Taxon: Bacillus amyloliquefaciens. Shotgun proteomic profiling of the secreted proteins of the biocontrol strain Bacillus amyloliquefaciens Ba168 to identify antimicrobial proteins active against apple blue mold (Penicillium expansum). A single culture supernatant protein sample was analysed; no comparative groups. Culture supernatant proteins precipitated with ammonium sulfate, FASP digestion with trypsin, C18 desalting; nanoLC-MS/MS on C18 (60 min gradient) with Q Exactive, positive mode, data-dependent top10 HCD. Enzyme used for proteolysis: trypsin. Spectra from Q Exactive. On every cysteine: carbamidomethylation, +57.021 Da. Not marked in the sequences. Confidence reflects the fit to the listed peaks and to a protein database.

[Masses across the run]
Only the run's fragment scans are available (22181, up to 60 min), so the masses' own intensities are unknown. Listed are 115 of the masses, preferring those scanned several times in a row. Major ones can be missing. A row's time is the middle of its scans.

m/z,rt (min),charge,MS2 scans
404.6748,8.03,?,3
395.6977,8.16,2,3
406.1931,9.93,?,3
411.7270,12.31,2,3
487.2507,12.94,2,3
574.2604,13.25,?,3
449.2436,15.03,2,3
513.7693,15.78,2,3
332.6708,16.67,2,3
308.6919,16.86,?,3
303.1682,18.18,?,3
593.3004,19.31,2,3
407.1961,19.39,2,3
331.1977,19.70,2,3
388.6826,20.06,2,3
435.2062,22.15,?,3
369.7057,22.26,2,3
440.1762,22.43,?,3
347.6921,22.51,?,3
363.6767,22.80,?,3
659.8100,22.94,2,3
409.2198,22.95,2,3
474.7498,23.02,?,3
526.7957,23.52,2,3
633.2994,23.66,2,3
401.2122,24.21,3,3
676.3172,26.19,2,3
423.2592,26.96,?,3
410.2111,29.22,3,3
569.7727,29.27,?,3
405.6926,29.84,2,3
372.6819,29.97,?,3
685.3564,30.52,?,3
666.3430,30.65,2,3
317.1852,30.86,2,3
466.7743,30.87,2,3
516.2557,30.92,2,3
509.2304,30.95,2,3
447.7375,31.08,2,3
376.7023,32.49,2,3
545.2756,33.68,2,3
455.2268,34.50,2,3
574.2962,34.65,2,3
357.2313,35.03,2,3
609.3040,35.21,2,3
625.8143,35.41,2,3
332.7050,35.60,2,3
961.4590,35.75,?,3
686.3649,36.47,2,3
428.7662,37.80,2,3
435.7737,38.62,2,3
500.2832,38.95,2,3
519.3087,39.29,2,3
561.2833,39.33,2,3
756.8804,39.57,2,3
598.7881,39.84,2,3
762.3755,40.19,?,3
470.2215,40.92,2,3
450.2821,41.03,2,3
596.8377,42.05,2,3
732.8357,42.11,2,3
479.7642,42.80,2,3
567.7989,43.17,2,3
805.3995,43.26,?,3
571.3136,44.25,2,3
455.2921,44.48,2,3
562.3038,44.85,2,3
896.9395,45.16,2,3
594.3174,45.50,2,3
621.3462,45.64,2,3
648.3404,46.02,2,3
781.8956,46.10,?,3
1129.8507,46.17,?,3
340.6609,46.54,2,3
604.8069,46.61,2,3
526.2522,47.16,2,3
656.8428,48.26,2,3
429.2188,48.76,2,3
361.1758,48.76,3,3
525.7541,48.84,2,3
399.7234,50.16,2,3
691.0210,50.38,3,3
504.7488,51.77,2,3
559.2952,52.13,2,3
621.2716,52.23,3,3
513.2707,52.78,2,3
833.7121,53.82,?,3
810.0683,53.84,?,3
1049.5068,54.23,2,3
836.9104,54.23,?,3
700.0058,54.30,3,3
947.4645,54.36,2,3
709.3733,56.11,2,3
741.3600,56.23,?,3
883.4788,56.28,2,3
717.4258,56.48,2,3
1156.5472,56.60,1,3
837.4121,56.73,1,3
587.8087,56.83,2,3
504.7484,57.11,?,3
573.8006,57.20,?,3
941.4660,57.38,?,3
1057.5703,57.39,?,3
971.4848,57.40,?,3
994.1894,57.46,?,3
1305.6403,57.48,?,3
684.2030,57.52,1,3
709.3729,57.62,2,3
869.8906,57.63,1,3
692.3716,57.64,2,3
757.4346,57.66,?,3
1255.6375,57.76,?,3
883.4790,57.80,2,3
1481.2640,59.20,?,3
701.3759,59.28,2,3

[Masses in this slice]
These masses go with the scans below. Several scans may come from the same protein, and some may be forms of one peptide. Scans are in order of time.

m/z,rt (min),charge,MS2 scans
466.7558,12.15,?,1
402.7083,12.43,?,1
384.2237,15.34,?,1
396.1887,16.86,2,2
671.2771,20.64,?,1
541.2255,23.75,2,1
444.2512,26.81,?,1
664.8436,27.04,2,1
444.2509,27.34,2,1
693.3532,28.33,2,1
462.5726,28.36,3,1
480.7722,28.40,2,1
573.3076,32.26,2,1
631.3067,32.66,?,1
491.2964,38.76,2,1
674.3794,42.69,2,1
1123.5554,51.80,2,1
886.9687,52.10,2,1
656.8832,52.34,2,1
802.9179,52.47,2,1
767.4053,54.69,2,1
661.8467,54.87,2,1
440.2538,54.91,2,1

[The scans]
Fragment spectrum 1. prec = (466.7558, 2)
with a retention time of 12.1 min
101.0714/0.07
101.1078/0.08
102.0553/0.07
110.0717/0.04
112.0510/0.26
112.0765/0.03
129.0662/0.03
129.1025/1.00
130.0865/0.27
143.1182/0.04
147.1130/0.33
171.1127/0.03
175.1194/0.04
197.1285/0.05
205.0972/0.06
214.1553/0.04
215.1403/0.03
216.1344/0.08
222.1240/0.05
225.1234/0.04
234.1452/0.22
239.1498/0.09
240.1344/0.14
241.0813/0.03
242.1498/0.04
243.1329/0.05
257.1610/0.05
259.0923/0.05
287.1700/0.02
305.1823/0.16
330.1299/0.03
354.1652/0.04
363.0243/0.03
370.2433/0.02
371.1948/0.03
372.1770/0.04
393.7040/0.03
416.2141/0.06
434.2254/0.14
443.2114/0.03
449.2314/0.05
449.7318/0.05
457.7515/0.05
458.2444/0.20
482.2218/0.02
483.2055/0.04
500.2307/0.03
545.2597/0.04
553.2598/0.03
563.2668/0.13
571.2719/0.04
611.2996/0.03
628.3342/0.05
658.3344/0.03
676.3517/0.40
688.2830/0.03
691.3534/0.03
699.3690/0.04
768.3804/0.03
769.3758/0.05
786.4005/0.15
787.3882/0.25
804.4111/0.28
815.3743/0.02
Likeliest peptide: KQLEEASK
Confidence in the match: 99%
Protein: Cell cycle protein GpsB (gpsB, A0A0D7XUC9)
Peak annotations: imm Q (101.0714); a1 (101.1078); imm E (102.0553); y1-H2O (129.1025); y1-NH3 (130.0865); y1 (147.1130); int(QL-CO) (214.1553); int(LE-CO) (215.1403); y2-H2O (216.1344); int(LE-H2O) (225.1234); y2 (234.1452); b2-H2O (239.1498); b2-NH3 (240.1344); int(EE-H2O) (241.0813); int(QL) (242.1498); int(LE) (243.1329); b2 (257.1610); int(EE) (259.0923); y3-H2O (287.1700); y3 (305.1823); int(EEA) (330.1299); int(LEE-H2O) (354.1652); b3 (370.2433); int(QLE) (371.1948); int(LEE) (372.1770); b7²⁺ (393.7040); y4-H2O (416.2141); y4 (434.2254); int(LEEA) (443.2114); p-H2O²⁺ (457.7515); p-NH3²⁺ (458.2444); y5-H2O (545.2597); y5 (563.2668); b5-NH3 (611.2996); b5 (628.3342); y6 (676.3517); b6 (699.3690); b7-NH3 (769.3758); b7 (786.4005); y7-NH3 (787.3882); y7 (804.4111)

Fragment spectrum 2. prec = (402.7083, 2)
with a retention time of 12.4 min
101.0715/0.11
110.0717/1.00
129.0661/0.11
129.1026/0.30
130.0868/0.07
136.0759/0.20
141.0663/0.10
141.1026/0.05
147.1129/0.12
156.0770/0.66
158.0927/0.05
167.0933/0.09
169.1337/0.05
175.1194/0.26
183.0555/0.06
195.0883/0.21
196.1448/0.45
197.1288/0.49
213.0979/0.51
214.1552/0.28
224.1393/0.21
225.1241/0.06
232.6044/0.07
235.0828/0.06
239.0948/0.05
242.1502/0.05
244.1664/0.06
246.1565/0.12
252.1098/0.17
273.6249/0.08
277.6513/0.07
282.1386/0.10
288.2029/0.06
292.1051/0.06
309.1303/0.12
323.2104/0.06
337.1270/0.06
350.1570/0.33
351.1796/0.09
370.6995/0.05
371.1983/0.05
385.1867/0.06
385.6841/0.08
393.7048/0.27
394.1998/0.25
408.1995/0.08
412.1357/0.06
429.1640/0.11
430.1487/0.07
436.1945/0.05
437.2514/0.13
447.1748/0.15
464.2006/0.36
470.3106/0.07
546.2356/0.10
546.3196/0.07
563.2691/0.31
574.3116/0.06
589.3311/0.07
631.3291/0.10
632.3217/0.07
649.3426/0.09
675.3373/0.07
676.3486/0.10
Compared with scan 1, the neutral mass is about 128.10 Da lighter. Recurring here: scan 1's y1, y5 and y6. Shifted by that mass: that scan's b3 to 242.1502 (b2 here).
Likeliest peptide: QLEEASK
Confidence in the match: 80%
Protein: Cell cycle protein GpsB (gpsB, A0A0D7XUC9), if the peptide is right
Peak annotations: a1 (101.0715); y1-H2O (129.1026); y1-NH3 (130.0868); y1 (147.1129); a2 (214.1552); b2-H2O (224.1393); b2-NH3 (225.1241); b2 (242.1502); y5-NH3²⁺ (273.6249); y5²⁺ (282.1386); b3 (371.1983); p-H2O²⁺ (393.7048); p-NH3²⁺ (394.1998); y5-NH3 (546.2356); y5 (563.2691); y6 (676.3486)

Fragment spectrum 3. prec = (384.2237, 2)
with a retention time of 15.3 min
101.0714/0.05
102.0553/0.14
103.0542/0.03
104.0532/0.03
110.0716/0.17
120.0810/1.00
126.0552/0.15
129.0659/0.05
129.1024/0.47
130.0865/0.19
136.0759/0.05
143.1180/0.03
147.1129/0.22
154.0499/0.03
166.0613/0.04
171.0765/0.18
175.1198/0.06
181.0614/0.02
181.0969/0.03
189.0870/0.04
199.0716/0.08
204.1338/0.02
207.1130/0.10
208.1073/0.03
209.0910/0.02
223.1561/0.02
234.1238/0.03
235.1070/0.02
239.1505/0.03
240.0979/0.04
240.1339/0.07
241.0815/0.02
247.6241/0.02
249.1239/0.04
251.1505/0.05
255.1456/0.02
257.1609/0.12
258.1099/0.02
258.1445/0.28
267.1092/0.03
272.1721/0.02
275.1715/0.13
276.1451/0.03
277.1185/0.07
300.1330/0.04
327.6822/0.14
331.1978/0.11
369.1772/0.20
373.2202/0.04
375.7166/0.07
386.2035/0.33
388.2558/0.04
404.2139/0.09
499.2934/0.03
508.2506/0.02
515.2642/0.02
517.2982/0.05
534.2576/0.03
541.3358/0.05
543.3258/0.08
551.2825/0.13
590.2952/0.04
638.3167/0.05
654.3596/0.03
Likeliest peptide: IHELGAK
Confidence in the match: 99%
Protein: pyridoxal kinase (BKP66_06895, A0AAP7TC11)
Peak annotations: imm E (102.0553); imm H (110.0716); y1-H2O (129.1024); y1-NH3 (130.0865); y1 (147.1129); a2 (223.1561); b2 (251.1505); y3-H2O (257.1609); y3-NH3 (258.1445); y3 (275.1715); y6²⁺ (327.6822); y4 (388.2558); y5 (517.2982); y6 (654.3596)

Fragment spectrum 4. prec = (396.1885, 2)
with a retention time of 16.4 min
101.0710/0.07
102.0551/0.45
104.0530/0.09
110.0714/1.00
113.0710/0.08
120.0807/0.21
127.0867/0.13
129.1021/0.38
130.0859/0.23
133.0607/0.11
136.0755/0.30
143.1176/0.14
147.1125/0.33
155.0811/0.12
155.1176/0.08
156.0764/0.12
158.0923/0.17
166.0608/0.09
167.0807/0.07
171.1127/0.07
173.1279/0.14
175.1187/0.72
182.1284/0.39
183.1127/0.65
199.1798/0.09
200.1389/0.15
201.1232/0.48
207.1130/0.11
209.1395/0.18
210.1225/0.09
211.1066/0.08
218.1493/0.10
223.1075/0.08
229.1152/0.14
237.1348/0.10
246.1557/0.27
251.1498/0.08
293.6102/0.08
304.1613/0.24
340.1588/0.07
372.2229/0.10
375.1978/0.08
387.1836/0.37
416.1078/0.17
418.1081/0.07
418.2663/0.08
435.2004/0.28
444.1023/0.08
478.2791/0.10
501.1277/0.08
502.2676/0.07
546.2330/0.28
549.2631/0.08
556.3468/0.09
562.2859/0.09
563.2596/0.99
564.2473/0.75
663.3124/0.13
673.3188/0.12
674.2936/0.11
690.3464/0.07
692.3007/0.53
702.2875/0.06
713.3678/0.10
Likeliest peptide: VEGMEAR
Confidence in the match: 99%
Protein: Elongation factor G (fusA, A0A9Q3QJE7)
Peak annotations: imm E (102.0551); imm M (104.0530); y1-NH3 (158.0923); y1 (175.1187); a2 (201.1232); b2-H2O (211.1066); b2 (229.1152); y2 (246.1557); y3 (375.1978); p-H2O²⁺ (387.1836); y5 (563.2596); y6-H2O (674.2936); y6 (692.3007)

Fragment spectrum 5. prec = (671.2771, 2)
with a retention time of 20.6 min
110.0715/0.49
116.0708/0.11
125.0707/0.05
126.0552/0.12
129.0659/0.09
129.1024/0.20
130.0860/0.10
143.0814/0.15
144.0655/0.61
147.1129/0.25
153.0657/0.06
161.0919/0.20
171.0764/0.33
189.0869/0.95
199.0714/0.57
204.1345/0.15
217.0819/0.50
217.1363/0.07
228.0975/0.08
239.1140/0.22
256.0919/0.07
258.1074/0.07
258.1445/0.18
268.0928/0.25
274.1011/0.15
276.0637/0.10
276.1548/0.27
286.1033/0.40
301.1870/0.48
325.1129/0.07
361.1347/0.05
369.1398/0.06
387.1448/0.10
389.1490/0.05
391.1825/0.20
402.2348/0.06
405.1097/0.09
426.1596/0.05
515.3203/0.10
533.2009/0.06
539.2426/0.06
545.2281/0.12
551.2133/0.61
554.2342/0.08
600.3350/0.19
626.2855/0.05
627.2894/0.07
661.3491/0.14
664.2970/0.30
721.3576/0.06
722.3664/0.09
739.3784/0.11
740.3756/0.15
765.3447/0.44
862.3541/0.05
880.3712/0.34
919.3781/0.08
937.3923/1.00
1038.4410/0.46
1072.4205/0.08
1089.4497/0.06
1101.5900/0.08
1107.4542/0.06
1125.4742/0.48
Likeliest peptide: DTSTGDTLCDEK
Confidence in the match: 99%
Protein: Elongation factor G (fusA, A0A9Q3QJE7)
Peak annotations: y1-H2O (129.1024); y1-NH3 (130.0860); y1 (147.1129); a2 (189.0869); b2-H2O (199.0714); b2 (217.0819); int(TGD-H2O) (256.0919); y2-H2O (258.1445); int(TGD) (274.1011); int(CD) (276.0637); y2 (276.1548); b3-H2O (286.1033); int(STGD) (361.1347); int(LCD) (389.1490); y3 (391.1825); int(CDE) (405.1097); y4-H2O (533.2009); y4 (551.2133); y10-H2O²⁺ (554.2342); y5 (664.2970); y6 (765.3447); y7-H2O (862.3541); y7 (880.3712); y8-H2O (919.3781); y8 (937.3923); y9 (1038.4410); y10-H2O (1107.4542); y10 (1125.4742)
Likely interfering peptide: HTATSQIPTTPGK, 2+, precursor 669.85. Ions: y2 (204.1345); b2 (239.1140); y3 (301.1870); y4 (402.2348); y6 (600.3350); b6 (626.2855); b7 (739.3784)

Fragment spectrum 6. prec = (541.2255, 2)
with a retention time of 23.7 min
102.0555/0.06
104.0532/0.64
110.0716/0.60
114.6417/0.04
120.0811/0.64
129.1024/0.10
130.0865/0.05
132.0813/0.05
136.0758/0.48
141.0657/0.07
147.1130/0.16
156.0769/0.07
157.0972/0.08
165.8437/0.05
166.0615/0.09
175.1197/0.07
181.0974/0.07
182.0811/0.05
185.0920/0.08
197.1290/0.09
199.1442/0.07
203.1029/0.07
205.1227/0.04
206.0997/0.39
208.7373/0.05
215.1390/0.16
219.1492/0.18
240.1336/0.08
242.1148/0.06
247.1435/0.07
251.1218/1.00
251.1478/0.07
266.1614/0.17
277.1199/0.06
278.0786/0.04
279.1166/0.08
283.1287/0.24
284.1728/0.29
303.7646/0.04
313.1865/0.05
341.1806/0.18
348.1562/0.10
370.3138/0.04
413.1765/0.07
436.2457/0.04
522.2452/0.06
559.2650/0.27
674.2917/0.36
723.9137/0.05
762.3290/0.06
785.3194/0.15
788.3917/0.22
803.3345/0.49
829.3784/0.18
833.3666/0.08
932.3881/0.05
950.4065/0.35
Likeliest peptide: MFEDSGMHK
Confidence in the match: 99%
Protein: XynD protein (xynD, Q70K01)
Peak annotations: imm E (102.0555); imm M (104.0532); imm H (110.0716); imm F (120.0811); y1-H2O (129.1024); y1-NH3 (130.0865); y1 (147.1130); a2 (251.1218); y2-H2O (266.1614); int(FE) (277.1199); b2 (279.1166); y2 (284.1728); y5 (559.2650); y6 (674.2917); y7-H2O (785.3194); y7 (803.3345); y8-H2O (932.3881); y8 (950.4065)

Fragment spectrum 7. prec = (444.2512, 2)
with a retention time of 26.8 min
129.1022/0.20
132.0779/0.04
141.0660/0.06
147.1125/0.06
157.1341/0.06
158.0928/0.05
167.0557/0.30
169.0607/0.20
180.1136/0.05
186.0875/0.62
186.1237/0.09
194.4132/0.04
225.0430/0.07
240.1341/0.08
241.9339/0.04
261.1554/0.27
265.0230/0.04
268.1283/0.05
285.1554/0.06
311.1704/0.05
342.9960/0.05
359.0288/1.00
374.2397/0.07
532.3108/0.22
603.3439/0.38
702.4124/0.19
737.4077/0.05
Likeliest peptide: ANVASALGGK
Confidence in the match: 99%
Protein: XynD protein (xynD, Q70K01)
Peak annotations: y1-H2O (129.1022); y1 (147.1125); a2 (158.0928); b2-NH3 (169.0607); b2 (186.0875); y2-H2O (186.1237); y3 (261.1554); b3-NH3 (268.1283); b3 (285.1554); y4 (374.2397); y6 (532.3108); y7 (603.3439); y8 (702.4124)

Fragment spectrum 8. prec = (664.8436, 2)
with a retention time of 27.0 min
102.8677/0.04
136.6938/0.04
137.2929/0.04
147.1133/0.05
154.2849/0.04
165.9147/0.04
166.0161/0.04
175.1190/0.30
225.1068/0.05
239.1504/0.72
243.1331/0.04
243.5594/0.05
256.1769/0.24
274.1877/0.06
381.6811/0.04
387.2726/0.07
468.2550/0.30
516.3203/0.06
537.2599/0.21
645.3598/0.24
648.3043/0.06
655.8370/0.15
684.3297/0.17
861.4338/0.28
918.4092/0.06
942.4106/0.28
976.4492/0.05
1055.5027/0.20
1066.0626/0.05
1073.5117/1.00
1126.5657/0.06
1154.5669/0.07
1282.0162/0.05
Likeliest peptide: VRPDTDEEIVR
Confidence in the match: 99%
Protein: Elongation factor G (fusA, A0A9Q3QJE7)
Peak annotations: y1 (175.1190); b2-NH3 (239.1504); int(EI) (243.1331); b2 (256.1769); y2 (274.1877); y3 (387.2726); b4 (468.2550); y4 (516.3203); y9²⁺ (537.2599); y5 (645.3598); p-H2O²⁺ (655.8370); b6 (684.3297); y7 (861.4338); b8 (942.4106); y8 (976.4492); b9 (1055.5027); y9 (1073.5117); b10 (1154.5669)

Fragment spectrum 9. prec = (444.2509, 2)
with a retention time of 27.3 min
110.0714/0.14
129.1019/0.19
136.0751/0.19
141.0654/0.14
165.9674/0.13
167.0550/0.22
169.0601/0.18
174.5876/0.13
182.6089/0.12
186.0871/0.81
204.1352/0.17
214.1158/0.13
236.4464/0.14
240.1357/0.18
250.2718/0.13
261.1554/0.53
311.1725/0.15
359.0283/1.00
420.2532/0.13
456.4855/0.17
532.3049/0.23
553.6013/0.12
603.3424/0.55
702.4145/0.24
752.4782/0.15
The same precursor as scan 7. Recurring here: that scan's b2, y3, y6, y7 and y8.
Likeliest peptide: ANVASALGGK
Confidence in the match: 99%
Protein: XynD protein (xynD, Q70K01)
Peak annotations: y1-H2O (129.1019); b2-NH3 (169.0601); b2 (186.0871); y2 (204.1352); y3 (261.1554); y6 (532.3049); y7 (603.3424); y8 (702.4145)

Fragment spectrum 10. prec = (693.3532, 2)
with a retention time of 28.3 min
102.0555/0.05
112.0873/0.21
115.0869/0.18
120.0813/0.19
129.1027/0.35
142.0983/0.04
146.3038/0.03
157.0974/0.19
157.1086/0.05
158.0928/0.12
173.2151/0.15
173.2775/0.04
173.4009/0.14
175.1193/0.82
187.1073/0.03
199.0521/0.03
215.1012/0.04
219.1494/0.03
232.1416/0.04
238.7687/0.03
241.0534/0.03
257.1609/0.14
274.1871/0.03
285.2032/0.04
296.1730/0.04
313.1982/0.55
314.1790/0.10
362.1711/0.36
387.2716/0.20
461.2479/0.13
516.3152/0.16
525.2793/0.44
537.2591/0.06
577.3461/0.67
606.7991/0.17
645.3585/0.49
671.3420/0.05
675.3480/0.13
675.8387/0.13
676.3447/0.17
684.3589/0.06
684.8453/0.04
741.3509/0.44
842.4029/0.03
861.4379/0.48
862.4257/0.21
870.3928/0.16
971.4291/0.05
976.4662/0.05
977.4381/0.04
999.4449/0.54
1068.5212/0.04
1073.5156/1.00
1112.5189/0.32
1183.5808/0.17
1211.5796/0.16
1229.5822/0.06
Compared with scan 8, the neutral mass is about 57.02 Da heavier. Shared peaks include that scan's y2, y3, y4, y5, y7, y8, y9 and y9²⁺. Moved by the same mass: scan 8's b2 to 313.1982 (b3 here), b4 to 525.2793 (b5 here), b6 to 741.3509 (b7 here), b8 to 999.4449 (b9 here), b9 to 1112.5189 (b10 here).
Likeliest peptide: GVRPDTDEEIVR
Confidence in the match: 99%
Protein: Elongation factor G (fusA, A0A9Q3QJE7)
Peak annotations: imm E (102.0555); imm R-NH3 (112.0873); a2 (129.1027); b2 (157.0974); y1-H2O (157.1086); y1-NH3 (158.0928); y1 (175.1193); y2-NH3 (257.1609); y2 (274.1871); a3 (285.2032); b3-NH3 (296.1730); b3 (313.1982); b7-H2O²⁺ (362.1711); y3 (387.2716); y4 (516.3152); b5 (525.2793); y9²⁺ (537.2591); y10-NH3²⁺ (606.7991); y5 (645.3585); p-H2O²⁺ (684.3589); p-NH3²⁺ (684.8453); b7 (741.3509); a8 (842.4029); y7 (861.4379); b8 (870.3928); y8 (976.4662); b9 (999.4449); y9 (1073.5156); b10 (1112.5189); b11 (1211.5796)

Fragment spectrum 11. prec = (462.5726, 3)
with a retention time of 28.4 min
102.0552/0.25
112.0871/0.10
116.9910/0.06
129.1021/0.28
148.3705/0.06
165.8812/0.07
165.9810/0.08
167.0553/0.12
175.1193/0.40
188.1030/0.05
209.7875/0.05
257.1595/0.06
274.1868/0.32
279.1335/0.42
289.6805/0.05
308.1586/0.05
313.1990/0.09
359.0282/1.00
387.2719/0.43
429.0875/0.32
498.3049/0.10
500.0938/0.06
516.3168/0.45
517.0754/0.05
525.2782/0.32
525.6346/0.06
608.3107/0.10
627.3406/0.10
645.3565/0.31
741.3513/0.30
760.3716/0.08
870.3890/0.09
Same neutral mass as scan 10, in a different charge state and at about the same time. The peaks in common include that scan's b5, b7, b8, y1, y2, y3, y4 and y5.
Likeliest peptide: GVRPDTDEEIVR
Confidence in the match: 99%
Protein: Elongation factor G (fusA, A0A9Q3QJE7)
Peak annotations: imm E (102.0552); imm R-NH3 (112.0871); a2 (129.1021); y1 (175.1193); y2-NH3 (257.1595); y2 (274.1868); b3 (313.1990); y3 (387.2719); y4-H2O (498.3049); y4 (516.3168); b5 (525.2782); b6-H2O (608.3107); y5-H2O (627.3406); y5 (645.3565); b7 (741.3513); b8 (870.3890)

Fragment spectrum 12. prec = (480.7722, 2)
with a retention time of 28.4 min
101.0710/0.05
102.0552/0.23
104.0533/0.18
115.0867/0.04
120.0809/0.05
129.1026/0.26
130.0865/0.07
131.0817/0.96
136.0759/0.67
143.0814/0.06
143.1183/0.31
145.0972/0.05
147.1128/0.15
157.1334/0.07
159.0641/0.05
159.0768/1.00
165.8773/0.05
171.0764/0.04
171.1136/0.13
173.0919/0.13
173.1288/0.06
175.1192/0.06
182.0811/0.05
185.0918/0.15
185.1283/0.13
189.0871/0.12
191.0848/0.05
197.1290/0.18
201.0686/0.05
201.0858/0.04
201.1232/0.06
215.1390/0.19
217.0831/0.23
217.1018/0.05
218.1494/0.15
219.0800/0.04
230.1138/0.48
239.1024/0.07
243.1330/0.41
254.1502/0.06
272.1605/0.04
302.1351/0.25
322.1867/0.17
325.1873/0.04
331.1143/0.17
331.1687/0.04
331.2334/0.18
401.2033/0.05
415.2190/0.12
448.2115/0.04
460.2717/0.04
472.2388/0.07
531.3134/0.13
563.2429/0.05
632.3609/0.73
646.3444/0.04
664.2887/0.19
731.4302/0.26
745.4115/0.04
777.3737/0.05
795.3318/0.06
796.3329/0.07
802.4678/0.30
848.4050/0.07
Likeliest peptide: SAAVTAELAK
Confidence in the match: 99%
Protein: pyridoxal kinase (BKP66_06895, A0AAP7TC11)
Peak annotations: imm E (102.0552); int(AA-CO) (115.0867); y1-H2O (129.1026); y1-NH3 (130.0865); a2 (131.0817); int(AA) (143.0814); int(AV-CO) (143.1183); int(TA-CO) (145.0972); y1 (147.1128); int(LA-CO) (157.1334); b2 (159.0768); int(AV) (171.1136); int(TA) (173.0919); int(LA) (185.1283); int(AE) (201.0858); y2-NH3 (201.1232); int(EL-CO) (215.1390); y2 (218.1494); b3 (230.1138); int(EL) (243.1330); int(AVT-H2O) (254.1502); int(AVT) (272.1605); int(TAE) (302.1351); y3 (331.2334); int(VTAE) (401.2033); int(TAEL) (415.2190); y4 (460.2717); y5 (531.3134); y6 (632.3609); y7 (731.4302); y8 (802.4678)

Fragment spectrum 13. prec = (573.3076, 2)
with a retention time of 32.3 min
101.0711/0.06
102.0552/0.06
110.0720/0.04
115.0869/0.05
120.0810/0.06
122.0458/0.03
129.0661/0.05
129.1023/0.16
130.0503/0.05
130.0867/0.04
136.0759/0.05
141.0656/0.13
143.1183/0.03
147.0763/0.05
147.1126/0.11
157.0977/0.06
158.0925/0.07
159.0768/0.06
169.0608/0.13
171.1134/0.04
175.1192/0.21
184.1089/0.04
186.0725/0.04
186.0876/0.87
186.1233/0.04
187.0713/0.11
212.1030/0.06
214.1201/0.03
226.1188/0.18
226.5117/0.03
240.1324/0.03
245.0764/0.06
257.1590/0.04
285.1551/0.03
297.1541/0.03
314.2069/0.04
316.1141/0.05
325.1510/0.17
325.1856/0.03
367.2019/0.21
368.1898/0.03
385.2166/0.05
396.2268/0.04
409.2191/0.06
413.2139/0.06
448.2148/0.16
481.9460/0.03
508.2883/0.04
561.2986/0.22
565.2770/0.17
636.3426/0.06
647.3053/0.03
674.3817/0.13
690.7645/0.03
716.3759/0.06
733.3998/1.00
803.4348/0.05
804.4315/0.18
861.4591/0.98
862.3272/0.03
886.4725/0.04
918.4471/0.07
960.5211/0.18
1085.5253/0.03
Likeliest peptide: ANVGAPQVAYR
Confidence in the match: 99%
Protein: Elongation factor G (fusA, A0A9Q3QJE7)
Peak annotations: imm Q (101.0711); int(GA) (129.0661); int(VG-CO) (129.1023); imm Y (136.0759); int(VA-CO) (143.1183); int(VG) (157.0977); a2 (158.0925); b2-NH3 (169.0608); int(VA) (171.1134); y1 (175.1192); b2 (186.0876); int(NV-CO) (186.1233); int(NV) (214.1201); int(PQ) (226.1188); a3 (257.1590); b3 (285.1551); int(APQ) (297.1541); b4-NH3 (325.1510); int(PQV) (325.1856); y6²⁺ (367.2019); a5 (385.2166); int(APQV) (396.2268); y3 (409.2191); b5 (413.2139); y4 (508.2883); y5 (636.3426); y6-NH3 (716.3759); y6 (733.3998); y7 (804.4315); y8 (861.4591); y9 (960.5211)

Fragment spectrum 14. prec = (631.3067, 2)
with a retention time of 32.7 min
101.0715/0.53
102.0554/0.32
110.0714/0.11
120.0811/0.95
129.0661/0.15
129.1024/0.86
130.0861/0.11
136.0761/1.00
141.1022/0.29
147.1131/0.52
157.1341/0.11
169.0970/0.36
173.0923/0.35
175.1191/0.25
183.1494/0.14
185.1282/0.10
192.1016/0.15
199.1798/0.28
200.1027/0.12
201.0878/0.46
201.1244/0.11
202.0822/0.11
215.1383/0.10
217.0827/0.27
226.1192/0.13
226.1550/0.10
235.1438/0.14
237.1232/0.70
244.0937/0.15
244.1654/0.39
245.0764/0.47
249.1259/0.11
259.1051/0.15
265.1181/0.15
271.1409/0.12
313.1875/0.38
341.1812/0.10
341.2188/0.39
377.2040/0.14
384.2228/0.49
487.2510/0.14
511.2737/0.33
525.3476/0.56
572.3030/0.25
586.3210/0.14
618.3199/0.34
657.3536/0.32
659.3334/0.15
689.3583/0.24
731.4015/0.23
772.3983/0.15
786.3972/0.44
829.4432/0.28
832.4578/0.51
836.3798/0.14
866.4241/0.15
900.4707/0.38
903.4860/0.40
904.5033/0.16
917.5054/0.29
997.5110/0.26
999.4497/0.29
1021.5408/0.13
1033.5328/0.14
Likeliest peptide: AEFQEAVENPK
Confidence in the match: 99%
Protein: Putative proline/betaine transporter (PV946_15420, A0AAP3YGY6)
Peak annotations: imm Q (101.0715); imm E (102.0554); imm F (120.0811); y1-H2O (129.1024); y1-NH3 (130.0861); y1 (147.1131); a2 (173.0923); b2 (201.0878); y2-H2O (226.1550); y2 (244.1654); y3-NH3 (341.1812); y4 (487.2510); y5 (586.3210); y6 (657.3536); y7 (786.3972)

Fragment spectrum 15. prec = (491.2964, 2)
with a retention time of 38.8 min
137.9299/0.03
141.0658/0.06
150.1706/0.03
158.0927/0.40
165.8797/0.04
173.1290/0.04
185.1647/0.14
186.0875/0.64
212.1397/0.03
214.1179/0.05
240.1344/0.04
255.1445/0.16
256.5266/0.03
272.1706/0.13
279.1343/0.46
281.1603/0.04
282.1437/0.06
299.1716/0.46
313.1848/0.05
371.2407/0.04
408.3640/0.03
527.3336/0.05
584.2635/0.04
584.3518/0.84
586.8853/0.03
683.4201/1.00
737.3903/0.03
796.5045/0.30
Likeliest peptide: NAIVGGVVPR
Confidence in the match: 99%
Protein: Elongation factor G (fusA, A0A9Q3QJE7)
Peak annotations: a2 (158.0927); b2 (186.0875); int(VGG) (214.1179); y2-NH3 (255.1445); y2 (272.1706); b3-H2O (281.1603); b3-NH3 (282.1437); b3 (299.1716); int(VGGV) (313.1848); y3 (371.2407); y5 (527.3336); y6 (584.3518); y7 (683.4201); y8 (796.5045)

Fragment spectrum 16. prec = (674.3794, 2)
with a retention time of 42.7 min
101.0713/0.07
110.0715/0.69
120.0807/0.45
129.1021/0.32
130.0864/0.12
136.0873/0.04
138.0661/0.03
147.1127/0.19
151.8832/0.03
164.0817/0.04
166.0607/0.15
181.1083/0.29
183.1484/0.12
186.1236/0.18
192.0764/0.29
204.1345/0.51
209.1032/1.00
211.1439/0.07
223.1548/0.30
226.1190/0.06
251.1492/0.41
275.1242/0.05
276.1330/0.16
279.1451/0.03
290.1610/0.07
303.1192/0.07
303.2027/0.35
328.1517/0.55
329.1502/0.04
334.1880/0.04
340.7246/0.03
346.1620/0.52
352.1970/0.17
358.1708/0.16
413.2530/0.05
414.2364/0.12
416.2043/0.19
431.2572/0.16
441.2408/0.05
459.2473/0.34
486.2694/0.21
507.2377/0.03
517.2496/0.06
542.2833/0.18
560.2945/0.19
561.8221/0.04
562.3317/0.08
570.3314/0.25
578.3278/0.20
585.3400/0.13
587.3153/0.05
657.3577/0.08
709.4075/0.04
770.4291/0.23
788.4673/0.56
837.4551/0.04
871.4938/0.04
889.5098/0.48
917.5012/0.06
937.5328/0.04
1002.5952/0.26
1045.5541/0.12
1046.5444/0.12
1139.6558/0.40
Likeliest peptide: AHHLTPIFQVGK
Confidence in the match: 99%
Protein: Ribosome assembly RNA-binding protein YhbY (yhbY, A0A9Q3LFL8)
Peak annotations: imm Q (101.0713); imm H (110.0715); imm F (120.0807); y1-H2O (129.1021); y1-NH3 (130.0864); y1 (147.1127); a2 (181.1083); int(PI-CO) (183.1484); y2-H2O (186.1236); y2 (204.1345); b2 (209.1032); int(PI) (211.1439); int(HL-CO) (223.1548); int(HL) (251.1492); int(HH) (275.1242); int(FQ) (276.1330); y3 (303.2027); b3-H2O (328.1517); int(HLT-H2O) (334.1880); b3 (346.1620); int(HLT) (352.1970); y4-H2O (413.2530); y4-NH3 (414.2364); y4 (431.2572); b4-H2O (441.2408); b4 (459.2473); int(PIFQ) (486.2694); b5-H2O (542.2833); b5 (560.2945); y10-NH3²⁺ (561.8221); y10²⁺ (570.3314); y5 (578.3278); int(PIFQV) (585.3400); b7 (770.4291); y7 (788.4673); y8-H2O (871.4938); y8 (889.5098); b8 (917.5012); y9 (1002.5952); b9 (1045.5541); y10 (1139.6558)

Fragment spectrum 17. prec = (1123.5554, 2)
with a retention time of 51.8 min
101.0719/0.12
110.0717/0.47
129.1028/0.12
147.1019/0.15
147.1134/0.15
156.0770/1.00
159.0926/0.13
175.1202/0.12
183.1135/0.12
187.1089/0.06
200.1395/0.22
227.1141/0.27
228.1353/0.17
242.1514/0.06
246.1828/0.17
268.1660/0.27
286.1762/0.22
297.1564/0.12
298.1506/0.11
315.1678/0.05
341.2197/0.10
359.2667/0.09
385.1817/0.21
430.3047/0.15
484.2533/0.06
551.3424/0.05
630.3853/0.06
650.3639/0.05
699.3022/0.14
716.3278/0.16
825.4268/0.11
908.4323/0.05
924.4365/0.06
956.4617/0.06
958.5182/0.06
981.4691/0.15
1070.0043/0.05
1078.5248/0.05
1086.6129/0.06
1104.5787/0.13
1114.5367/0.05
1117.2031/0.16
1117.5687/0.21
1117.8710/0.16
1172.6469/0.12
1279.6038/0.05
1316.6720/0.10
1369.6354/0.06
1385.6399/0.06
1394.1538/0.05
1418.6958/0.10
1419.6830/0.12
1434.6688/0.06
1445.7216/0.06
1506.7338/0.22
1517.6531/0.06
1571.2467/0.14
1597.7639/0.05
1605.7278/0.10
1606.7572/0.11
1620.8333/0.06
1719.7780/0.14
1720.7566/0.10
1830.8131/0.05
Likeliest peptide: VSVLQNCEDDKNDVAEALVK
Confidence in the match: 99%
Protein: Ribosome assembly RNA-binding protein YhbY (yhbY, A0A9Q3LFL8)
Peak annotations: imm Q (101.0719); y1-H2O (129.1028); y1 (147.1134); b2 (187.1089); y2 (246.1828); b3-H2O (268.1660); b3 (286.1762); int(VLQ) (341.2197); y3 (359.2667); y4 (430.3047); y6 (630.3853); y16²⁺ (924.4365); y9 (958.5182); y10 (1086.6129); p-H2O²⁺ (1114.5367); y12 (1316.6720); y13 (1445.7216); b13 (1517.6531); y14 (1605.7278); y15 (1719.7780); y16-NH3 (1830.8131)

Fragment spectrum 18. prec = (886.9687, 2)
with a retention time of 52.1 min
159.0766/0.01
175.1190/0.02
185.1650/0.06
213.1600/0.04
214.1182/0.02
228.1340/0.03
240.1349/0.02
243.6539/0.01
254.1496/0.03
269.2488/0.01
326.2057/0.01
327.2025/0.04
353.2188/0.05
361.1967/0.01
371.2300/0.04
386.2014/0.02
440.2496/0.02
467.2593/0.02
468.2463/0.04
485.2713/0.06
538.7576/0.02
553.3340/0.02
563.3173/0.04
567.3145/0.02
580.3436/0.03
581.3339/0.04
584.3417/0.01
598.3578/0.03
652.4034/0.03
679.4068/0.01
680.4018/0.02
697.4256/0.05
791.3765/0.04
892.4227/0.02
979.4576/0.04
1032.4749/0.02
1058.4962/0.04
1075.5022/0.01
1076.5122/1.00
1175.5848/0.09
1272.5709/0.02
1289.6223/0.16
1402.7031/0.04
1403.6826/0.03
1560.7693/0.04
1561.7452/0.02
Likeliest peptide: LVGTLNVPSTGGTQSWR
Confidence in the match: 99%
Protein: XynD protein (xynD, Q70K01)
Peak annotations: int(GT) (159.0766); y1 (175.1190); a2 (185.1650); b2 (213.1600); int(NV) (214.1182); int(LN) (228.1340); int(LNV) (327.2025); b4-H2O (353.2188); y2 (361.1967); b4 (371.2300); int(GTLN) (386.2014); y10²⁺ (538.7576); b6-H2O (580.3436); b6-NH3 (581.3339); b6 (598.3578); b7-H2O (679.4068); b7-NH3 (680.4018); b7 (697.4256); y7 (791.3765); y8 (892.4227); y9 (979.4576); y10-H2O (1058.4962); y10 (1076.5122); y11 (1175.5848); y12 (1289.6223); y13 (1402.7031); y15 (1560.7693)

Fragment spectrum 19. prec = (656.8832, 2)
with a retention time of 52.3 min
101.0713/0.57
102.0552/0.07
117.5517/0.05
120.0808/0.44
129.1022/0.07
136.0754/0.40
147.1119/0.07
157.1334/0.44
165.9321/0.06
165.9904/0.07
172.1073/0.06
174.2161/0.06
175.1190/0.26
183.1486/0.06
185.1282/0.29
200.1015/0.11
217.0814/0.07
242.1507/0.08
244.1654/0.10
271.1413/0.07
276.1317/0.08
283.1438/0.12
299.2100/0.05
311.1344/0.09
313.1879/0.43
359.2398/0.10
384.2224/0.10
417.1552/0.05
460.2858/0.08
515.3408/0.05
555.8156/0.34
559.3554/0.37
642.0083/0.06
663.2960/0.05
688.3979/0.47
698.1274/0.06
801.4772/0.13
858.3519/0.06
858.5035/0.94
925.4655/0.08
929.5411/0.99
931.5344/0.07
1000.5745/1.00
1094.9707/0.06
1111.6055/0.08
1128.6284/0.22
Likeliest peptide: ALQAAGLEVTAIR
Confidence in the match: 99%
Protein: Small ribosomal subunit protein uS11 (rpsK, A0AAP4DK52)
Peak annotations: imm Q (101.0713); imm E (102.0552); a2 (157.1334); int(QA-CO) (172.1073); y1 (175.1190); b2 (185.1282); int(QA) (200.1015); int(LQ) (242.1507); int(QAA) (271.1413); b3 (313.1879); y3 (359.2398); b4 (384.2224); y4 (460.2858); y11-H2O²⁺ (555.8156); y5 (559.3554); y6 (688.3979); y7 (801.4772); y8 (858.5035); y9 (929.5411); y10 (1000.5745); y11-NH3 (1111.6055); y11 (1128.6284)

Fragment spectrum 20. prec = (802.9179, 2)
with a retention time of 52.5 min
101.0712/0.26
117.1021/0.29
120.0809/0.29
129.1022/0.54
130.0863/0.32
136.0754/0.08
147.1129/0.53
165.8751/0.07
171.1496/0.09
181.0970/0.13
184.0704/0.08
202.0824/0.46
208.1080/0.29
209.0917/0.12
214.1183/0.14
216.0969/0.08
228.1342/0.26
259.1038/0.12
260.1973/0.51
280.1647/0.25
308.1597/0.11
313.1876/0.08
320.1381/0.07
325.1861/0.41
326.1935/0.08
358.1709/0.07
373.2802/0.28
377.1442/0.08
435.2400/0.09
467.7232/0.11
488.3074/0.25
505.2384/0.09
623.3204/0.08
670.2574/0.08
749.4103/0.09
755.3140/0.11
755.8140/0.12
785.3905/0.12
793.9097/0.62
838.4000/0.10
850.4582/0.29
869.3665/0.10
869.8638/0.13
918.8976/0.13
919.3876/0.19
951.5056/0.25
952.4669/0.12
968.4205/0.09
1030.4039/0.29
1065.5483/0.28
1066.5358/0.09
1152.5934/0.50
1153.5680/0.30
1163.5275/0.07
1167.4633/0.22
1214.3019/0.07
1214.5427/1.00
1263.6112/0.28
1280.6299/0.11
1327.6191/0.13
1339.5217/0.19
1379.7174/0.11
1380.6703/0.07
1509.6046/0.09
Likeliest peptide: QPVQSNTTNFDILK
Confidence in the match: 99%
Protein: Cell cycle protein GpsB (gpsB, A0A0D7XUC9)
Peak annotations: a1 (101.0712); imm F (120.0809); y1-H2O (129.1022); y1-NH3 (130.0863); y1 (147.1129); int(SN-H2O) (184.0704); int(SN) (202.0824); b2-H2O (208.1080); b2-NH3 (209.0917); int(QS) (216.0969); int(VQ) (228.1342); y2 (260.1973); b3-NH3 (308.1597); b3 (325.1861); y3 (373.2802); int(NFD) (377.1442); b4-H2O (435.2400); y4 (488.3074); y6 (749.4103); p-H2O²⁺ (793.9097); b8-H2O (838.4000); y7 (850.4582); y8 (951.5056); b9-H2O (952.4669); y9 (1065.5483); y10 (1152.5934); b11-H2O (1214.5427); y11-NH3 (1263.6112); y11 (1280.6299); b12-H2O (1327.6191); y12 (1379.7174)

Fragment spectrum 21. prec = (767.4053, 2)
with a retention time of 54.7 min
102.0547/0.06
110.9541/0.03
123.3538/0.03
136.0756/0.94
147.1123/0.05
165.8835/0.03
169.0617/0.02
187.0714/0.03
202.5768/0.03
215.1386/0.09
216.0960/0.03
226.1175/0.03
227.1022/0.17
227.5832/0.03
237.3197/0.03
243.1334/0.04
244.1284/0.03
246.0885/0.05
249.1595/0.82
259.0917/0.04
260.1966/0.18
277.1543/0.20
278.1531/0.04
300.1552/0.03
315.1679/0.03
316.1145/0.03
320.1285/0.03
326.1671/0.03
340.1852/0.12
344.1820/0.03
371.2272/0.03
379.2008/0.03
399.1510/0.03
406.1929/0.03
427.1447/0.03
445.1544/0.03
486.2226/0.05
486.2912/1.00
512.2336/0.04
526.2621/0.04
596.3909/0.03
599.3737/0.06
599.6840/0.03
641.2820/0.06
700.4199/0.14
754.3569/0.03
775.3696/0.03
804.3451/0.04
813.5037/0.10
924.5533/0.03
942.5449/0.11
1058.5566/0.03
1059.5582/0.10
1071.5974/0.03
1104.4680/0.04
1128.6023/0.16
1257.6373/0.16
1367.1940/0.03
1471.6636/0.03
Likeliest peptide: YLEGEEITIPELK
Confidence in the match: 99%
Protein: Elongation factor G (fusA, A0A9Q3QJE7)
Peak annotations: imm E (102.0547); imm Y (136.0756); y1 (147.1123); int(EG-H2O) (169.0617); int(EG) (187.0714); int(IT) (215.1386); int(PE) (227.1022); int(LE) (243.1334); a2 (249.1595); int(EE) (259.0917); y2 (260.1966); b2 (277.1543); int(LEG) (300.1552); int(EGE) (316.1145); int(EIT-H2O) (326.1671); int(IPE) (340.1852); int(EIT) (344.1820); y3-H2O (371.2272); b3 (406.1929); int(EGEE) (445.1544); y4 (486.2912); y5 (599.3737); y6 (700.4199); y7 (813.5037); y8-H2O (924.5533); y8 (942.5449); y9 (1071.5974); y10 (1128.6023); y11 (1257.6373)

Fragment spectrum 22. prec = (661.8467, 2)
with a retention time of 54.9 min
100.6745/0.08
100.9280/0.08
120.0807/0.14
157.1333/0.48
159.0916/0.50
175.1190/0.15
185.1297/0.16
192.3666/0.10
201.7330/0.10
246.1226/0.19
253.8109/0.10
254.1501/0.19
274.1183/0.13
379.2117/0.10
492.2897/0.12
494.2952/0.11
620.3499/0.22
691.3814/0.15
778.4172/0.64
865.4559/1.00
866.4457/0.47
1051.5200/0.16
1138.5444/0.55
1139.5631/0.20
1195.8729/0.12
Likeliest peptide: ALSWSSAGALGFR
Confidence in the match: 99%
Protein: Small ribosomal subunit protein uS11 (rpsK, A0AAP4DK52)
Peak annotations: imm F (120.0807); a2 (157.1333); imm W (159.0916); y1 (175.1190); b2 (185.1297); int(SW-CO) (246.1226); b3-H2O (254.1501); int(SW) (274.1183); y3 (379.2117); y4 (492.2897); y6 (620.3499); y7 (691.3814); y8 (778.4172); y9 (865.4559); y10 (1051.5200); y11 (1138.5444)

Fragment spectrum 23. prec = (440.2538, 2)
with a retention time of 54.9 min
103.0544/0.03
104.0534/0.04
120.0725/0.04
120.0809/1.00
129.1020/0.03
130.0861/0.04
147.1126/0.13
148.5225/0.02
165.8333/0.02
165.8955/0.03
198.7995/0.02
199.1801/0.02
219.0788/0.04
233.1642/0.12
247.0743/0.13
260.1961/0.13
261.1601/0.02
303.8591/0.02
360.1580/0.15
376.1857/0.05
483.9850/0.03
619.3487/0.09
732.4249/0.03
Likeliest peptide: FLDMIIK
Confidence in the match: 95%
Protein: Cell cycle protein GpsB (gpsB, A0A0D7XUC9)
Peak annotations: imm M (104.0534); imm F (120.0809); y1-H2O (129.1020); y1-NH3 (130.0861); y1 (147.1126); int(DM-CO) (219.0788); a2 (233.1642); int(DM) (247.0743); y2 (260.1961); b2 (261.1601); int(LDM) (360.1580); b3 (376.1857); y5 (619.3487); y6 (732.4249)

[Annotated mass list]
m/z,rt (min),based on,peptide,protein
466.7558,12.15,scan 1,KQLEEASK,gpsB
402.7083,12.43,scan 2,QLEEASK (uncertain),"gpsB, if the peptide is right"
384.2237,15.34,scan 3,IHELGAK,pyridoxal kinase (A0AAP7TC11)
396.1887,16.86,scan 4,VEGMEAR,fusA
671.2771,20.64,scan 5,DTSTGDTLCDEK,fusA
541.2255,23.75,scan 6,MFEDSGMHK,xynD
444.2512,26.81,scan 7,ANVASALGGK,xynD
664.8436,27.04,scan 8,VRPDTDEEIVR,fusA
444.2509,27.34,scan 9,ANVASALGGK,xynD
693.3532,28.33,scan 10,GVRPDTDEEIVR,fusA
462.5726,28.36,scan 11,GVRPDTDEEIVR,fusA
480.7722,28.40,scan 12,SAAVTAELAK,pyridoxal kinase (A0AAP7TC11)
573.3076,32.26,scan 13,ANVGAPQVAYR,fusA
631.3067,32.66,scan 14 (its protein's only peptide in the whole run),AEFQEAVENPK,Putative proline/betaine transporter (A0AAP3YGY6) (rests on one peptide)
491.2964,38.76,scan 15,NAIVGGVVPR,fusA
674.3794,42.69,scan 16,AHHLTPIFQVGK,yhbY
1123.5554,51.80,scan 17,VSVLQNCEDDKNDVAEALVK,yhbY
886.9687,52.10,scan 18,LVGTLNVPSTGGTQSWR,xynD
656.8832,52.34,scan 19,ALQAAGLEVTAIR,rpsK
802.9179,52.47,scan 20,QPVQSNTTNFDILK,gpsB
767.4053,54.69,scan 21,YLEGEEITIPELK,fusA
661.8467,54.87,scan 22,ALSWSSAGALGFR,rpsK
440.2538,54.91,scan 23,FLDMIIK,gpsB

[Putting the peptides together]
- Scans 1, 20 and 23: 3 peptides of Cell cycle protein GpsB (gpsB, A0A0D7XUC9). These scans cover residues 33-39, 60-67 and 69-82 of its 99 residues. Scan 2 may belong here too.
- Scans 3 and 12: 2 peptides of pyridoxal kinase (BKP66_06895, A0AAP7TC11). These scans cover residues 167-173 and 219-228 of its 270 residues.
- Scans 4, 5, 8, 10, 11, 13, 15 and 21: 7 peptides of Elongation factor G (fusA, A0A9Q3QJE7). These scans cover residues 229-241, 289-300, 381-392, 472-482, 525-534 and 629-635 of its 692 residues.
- Scans 6, 7, 9 and 18: 3 peptides of XynD protein (xynD, Q70K01). These scans cover residues 248-256, 437-446 and 458-474 of its 512 residues.
- Scans 16 and 17: 2 peptides of Ribosome assembly RNA-binding protein YhbY (yhbY, A0A9Q3LFL8). These scans cover residues 14-25 and 48-67 of its 96 residues.
- Scans 19 and 22: 2 peptides of Small ribosomal subunit protein uS11 (rpsK, A0AAP4DK52). These scans cover residues 43-55 and 101-113 of its 131 residues.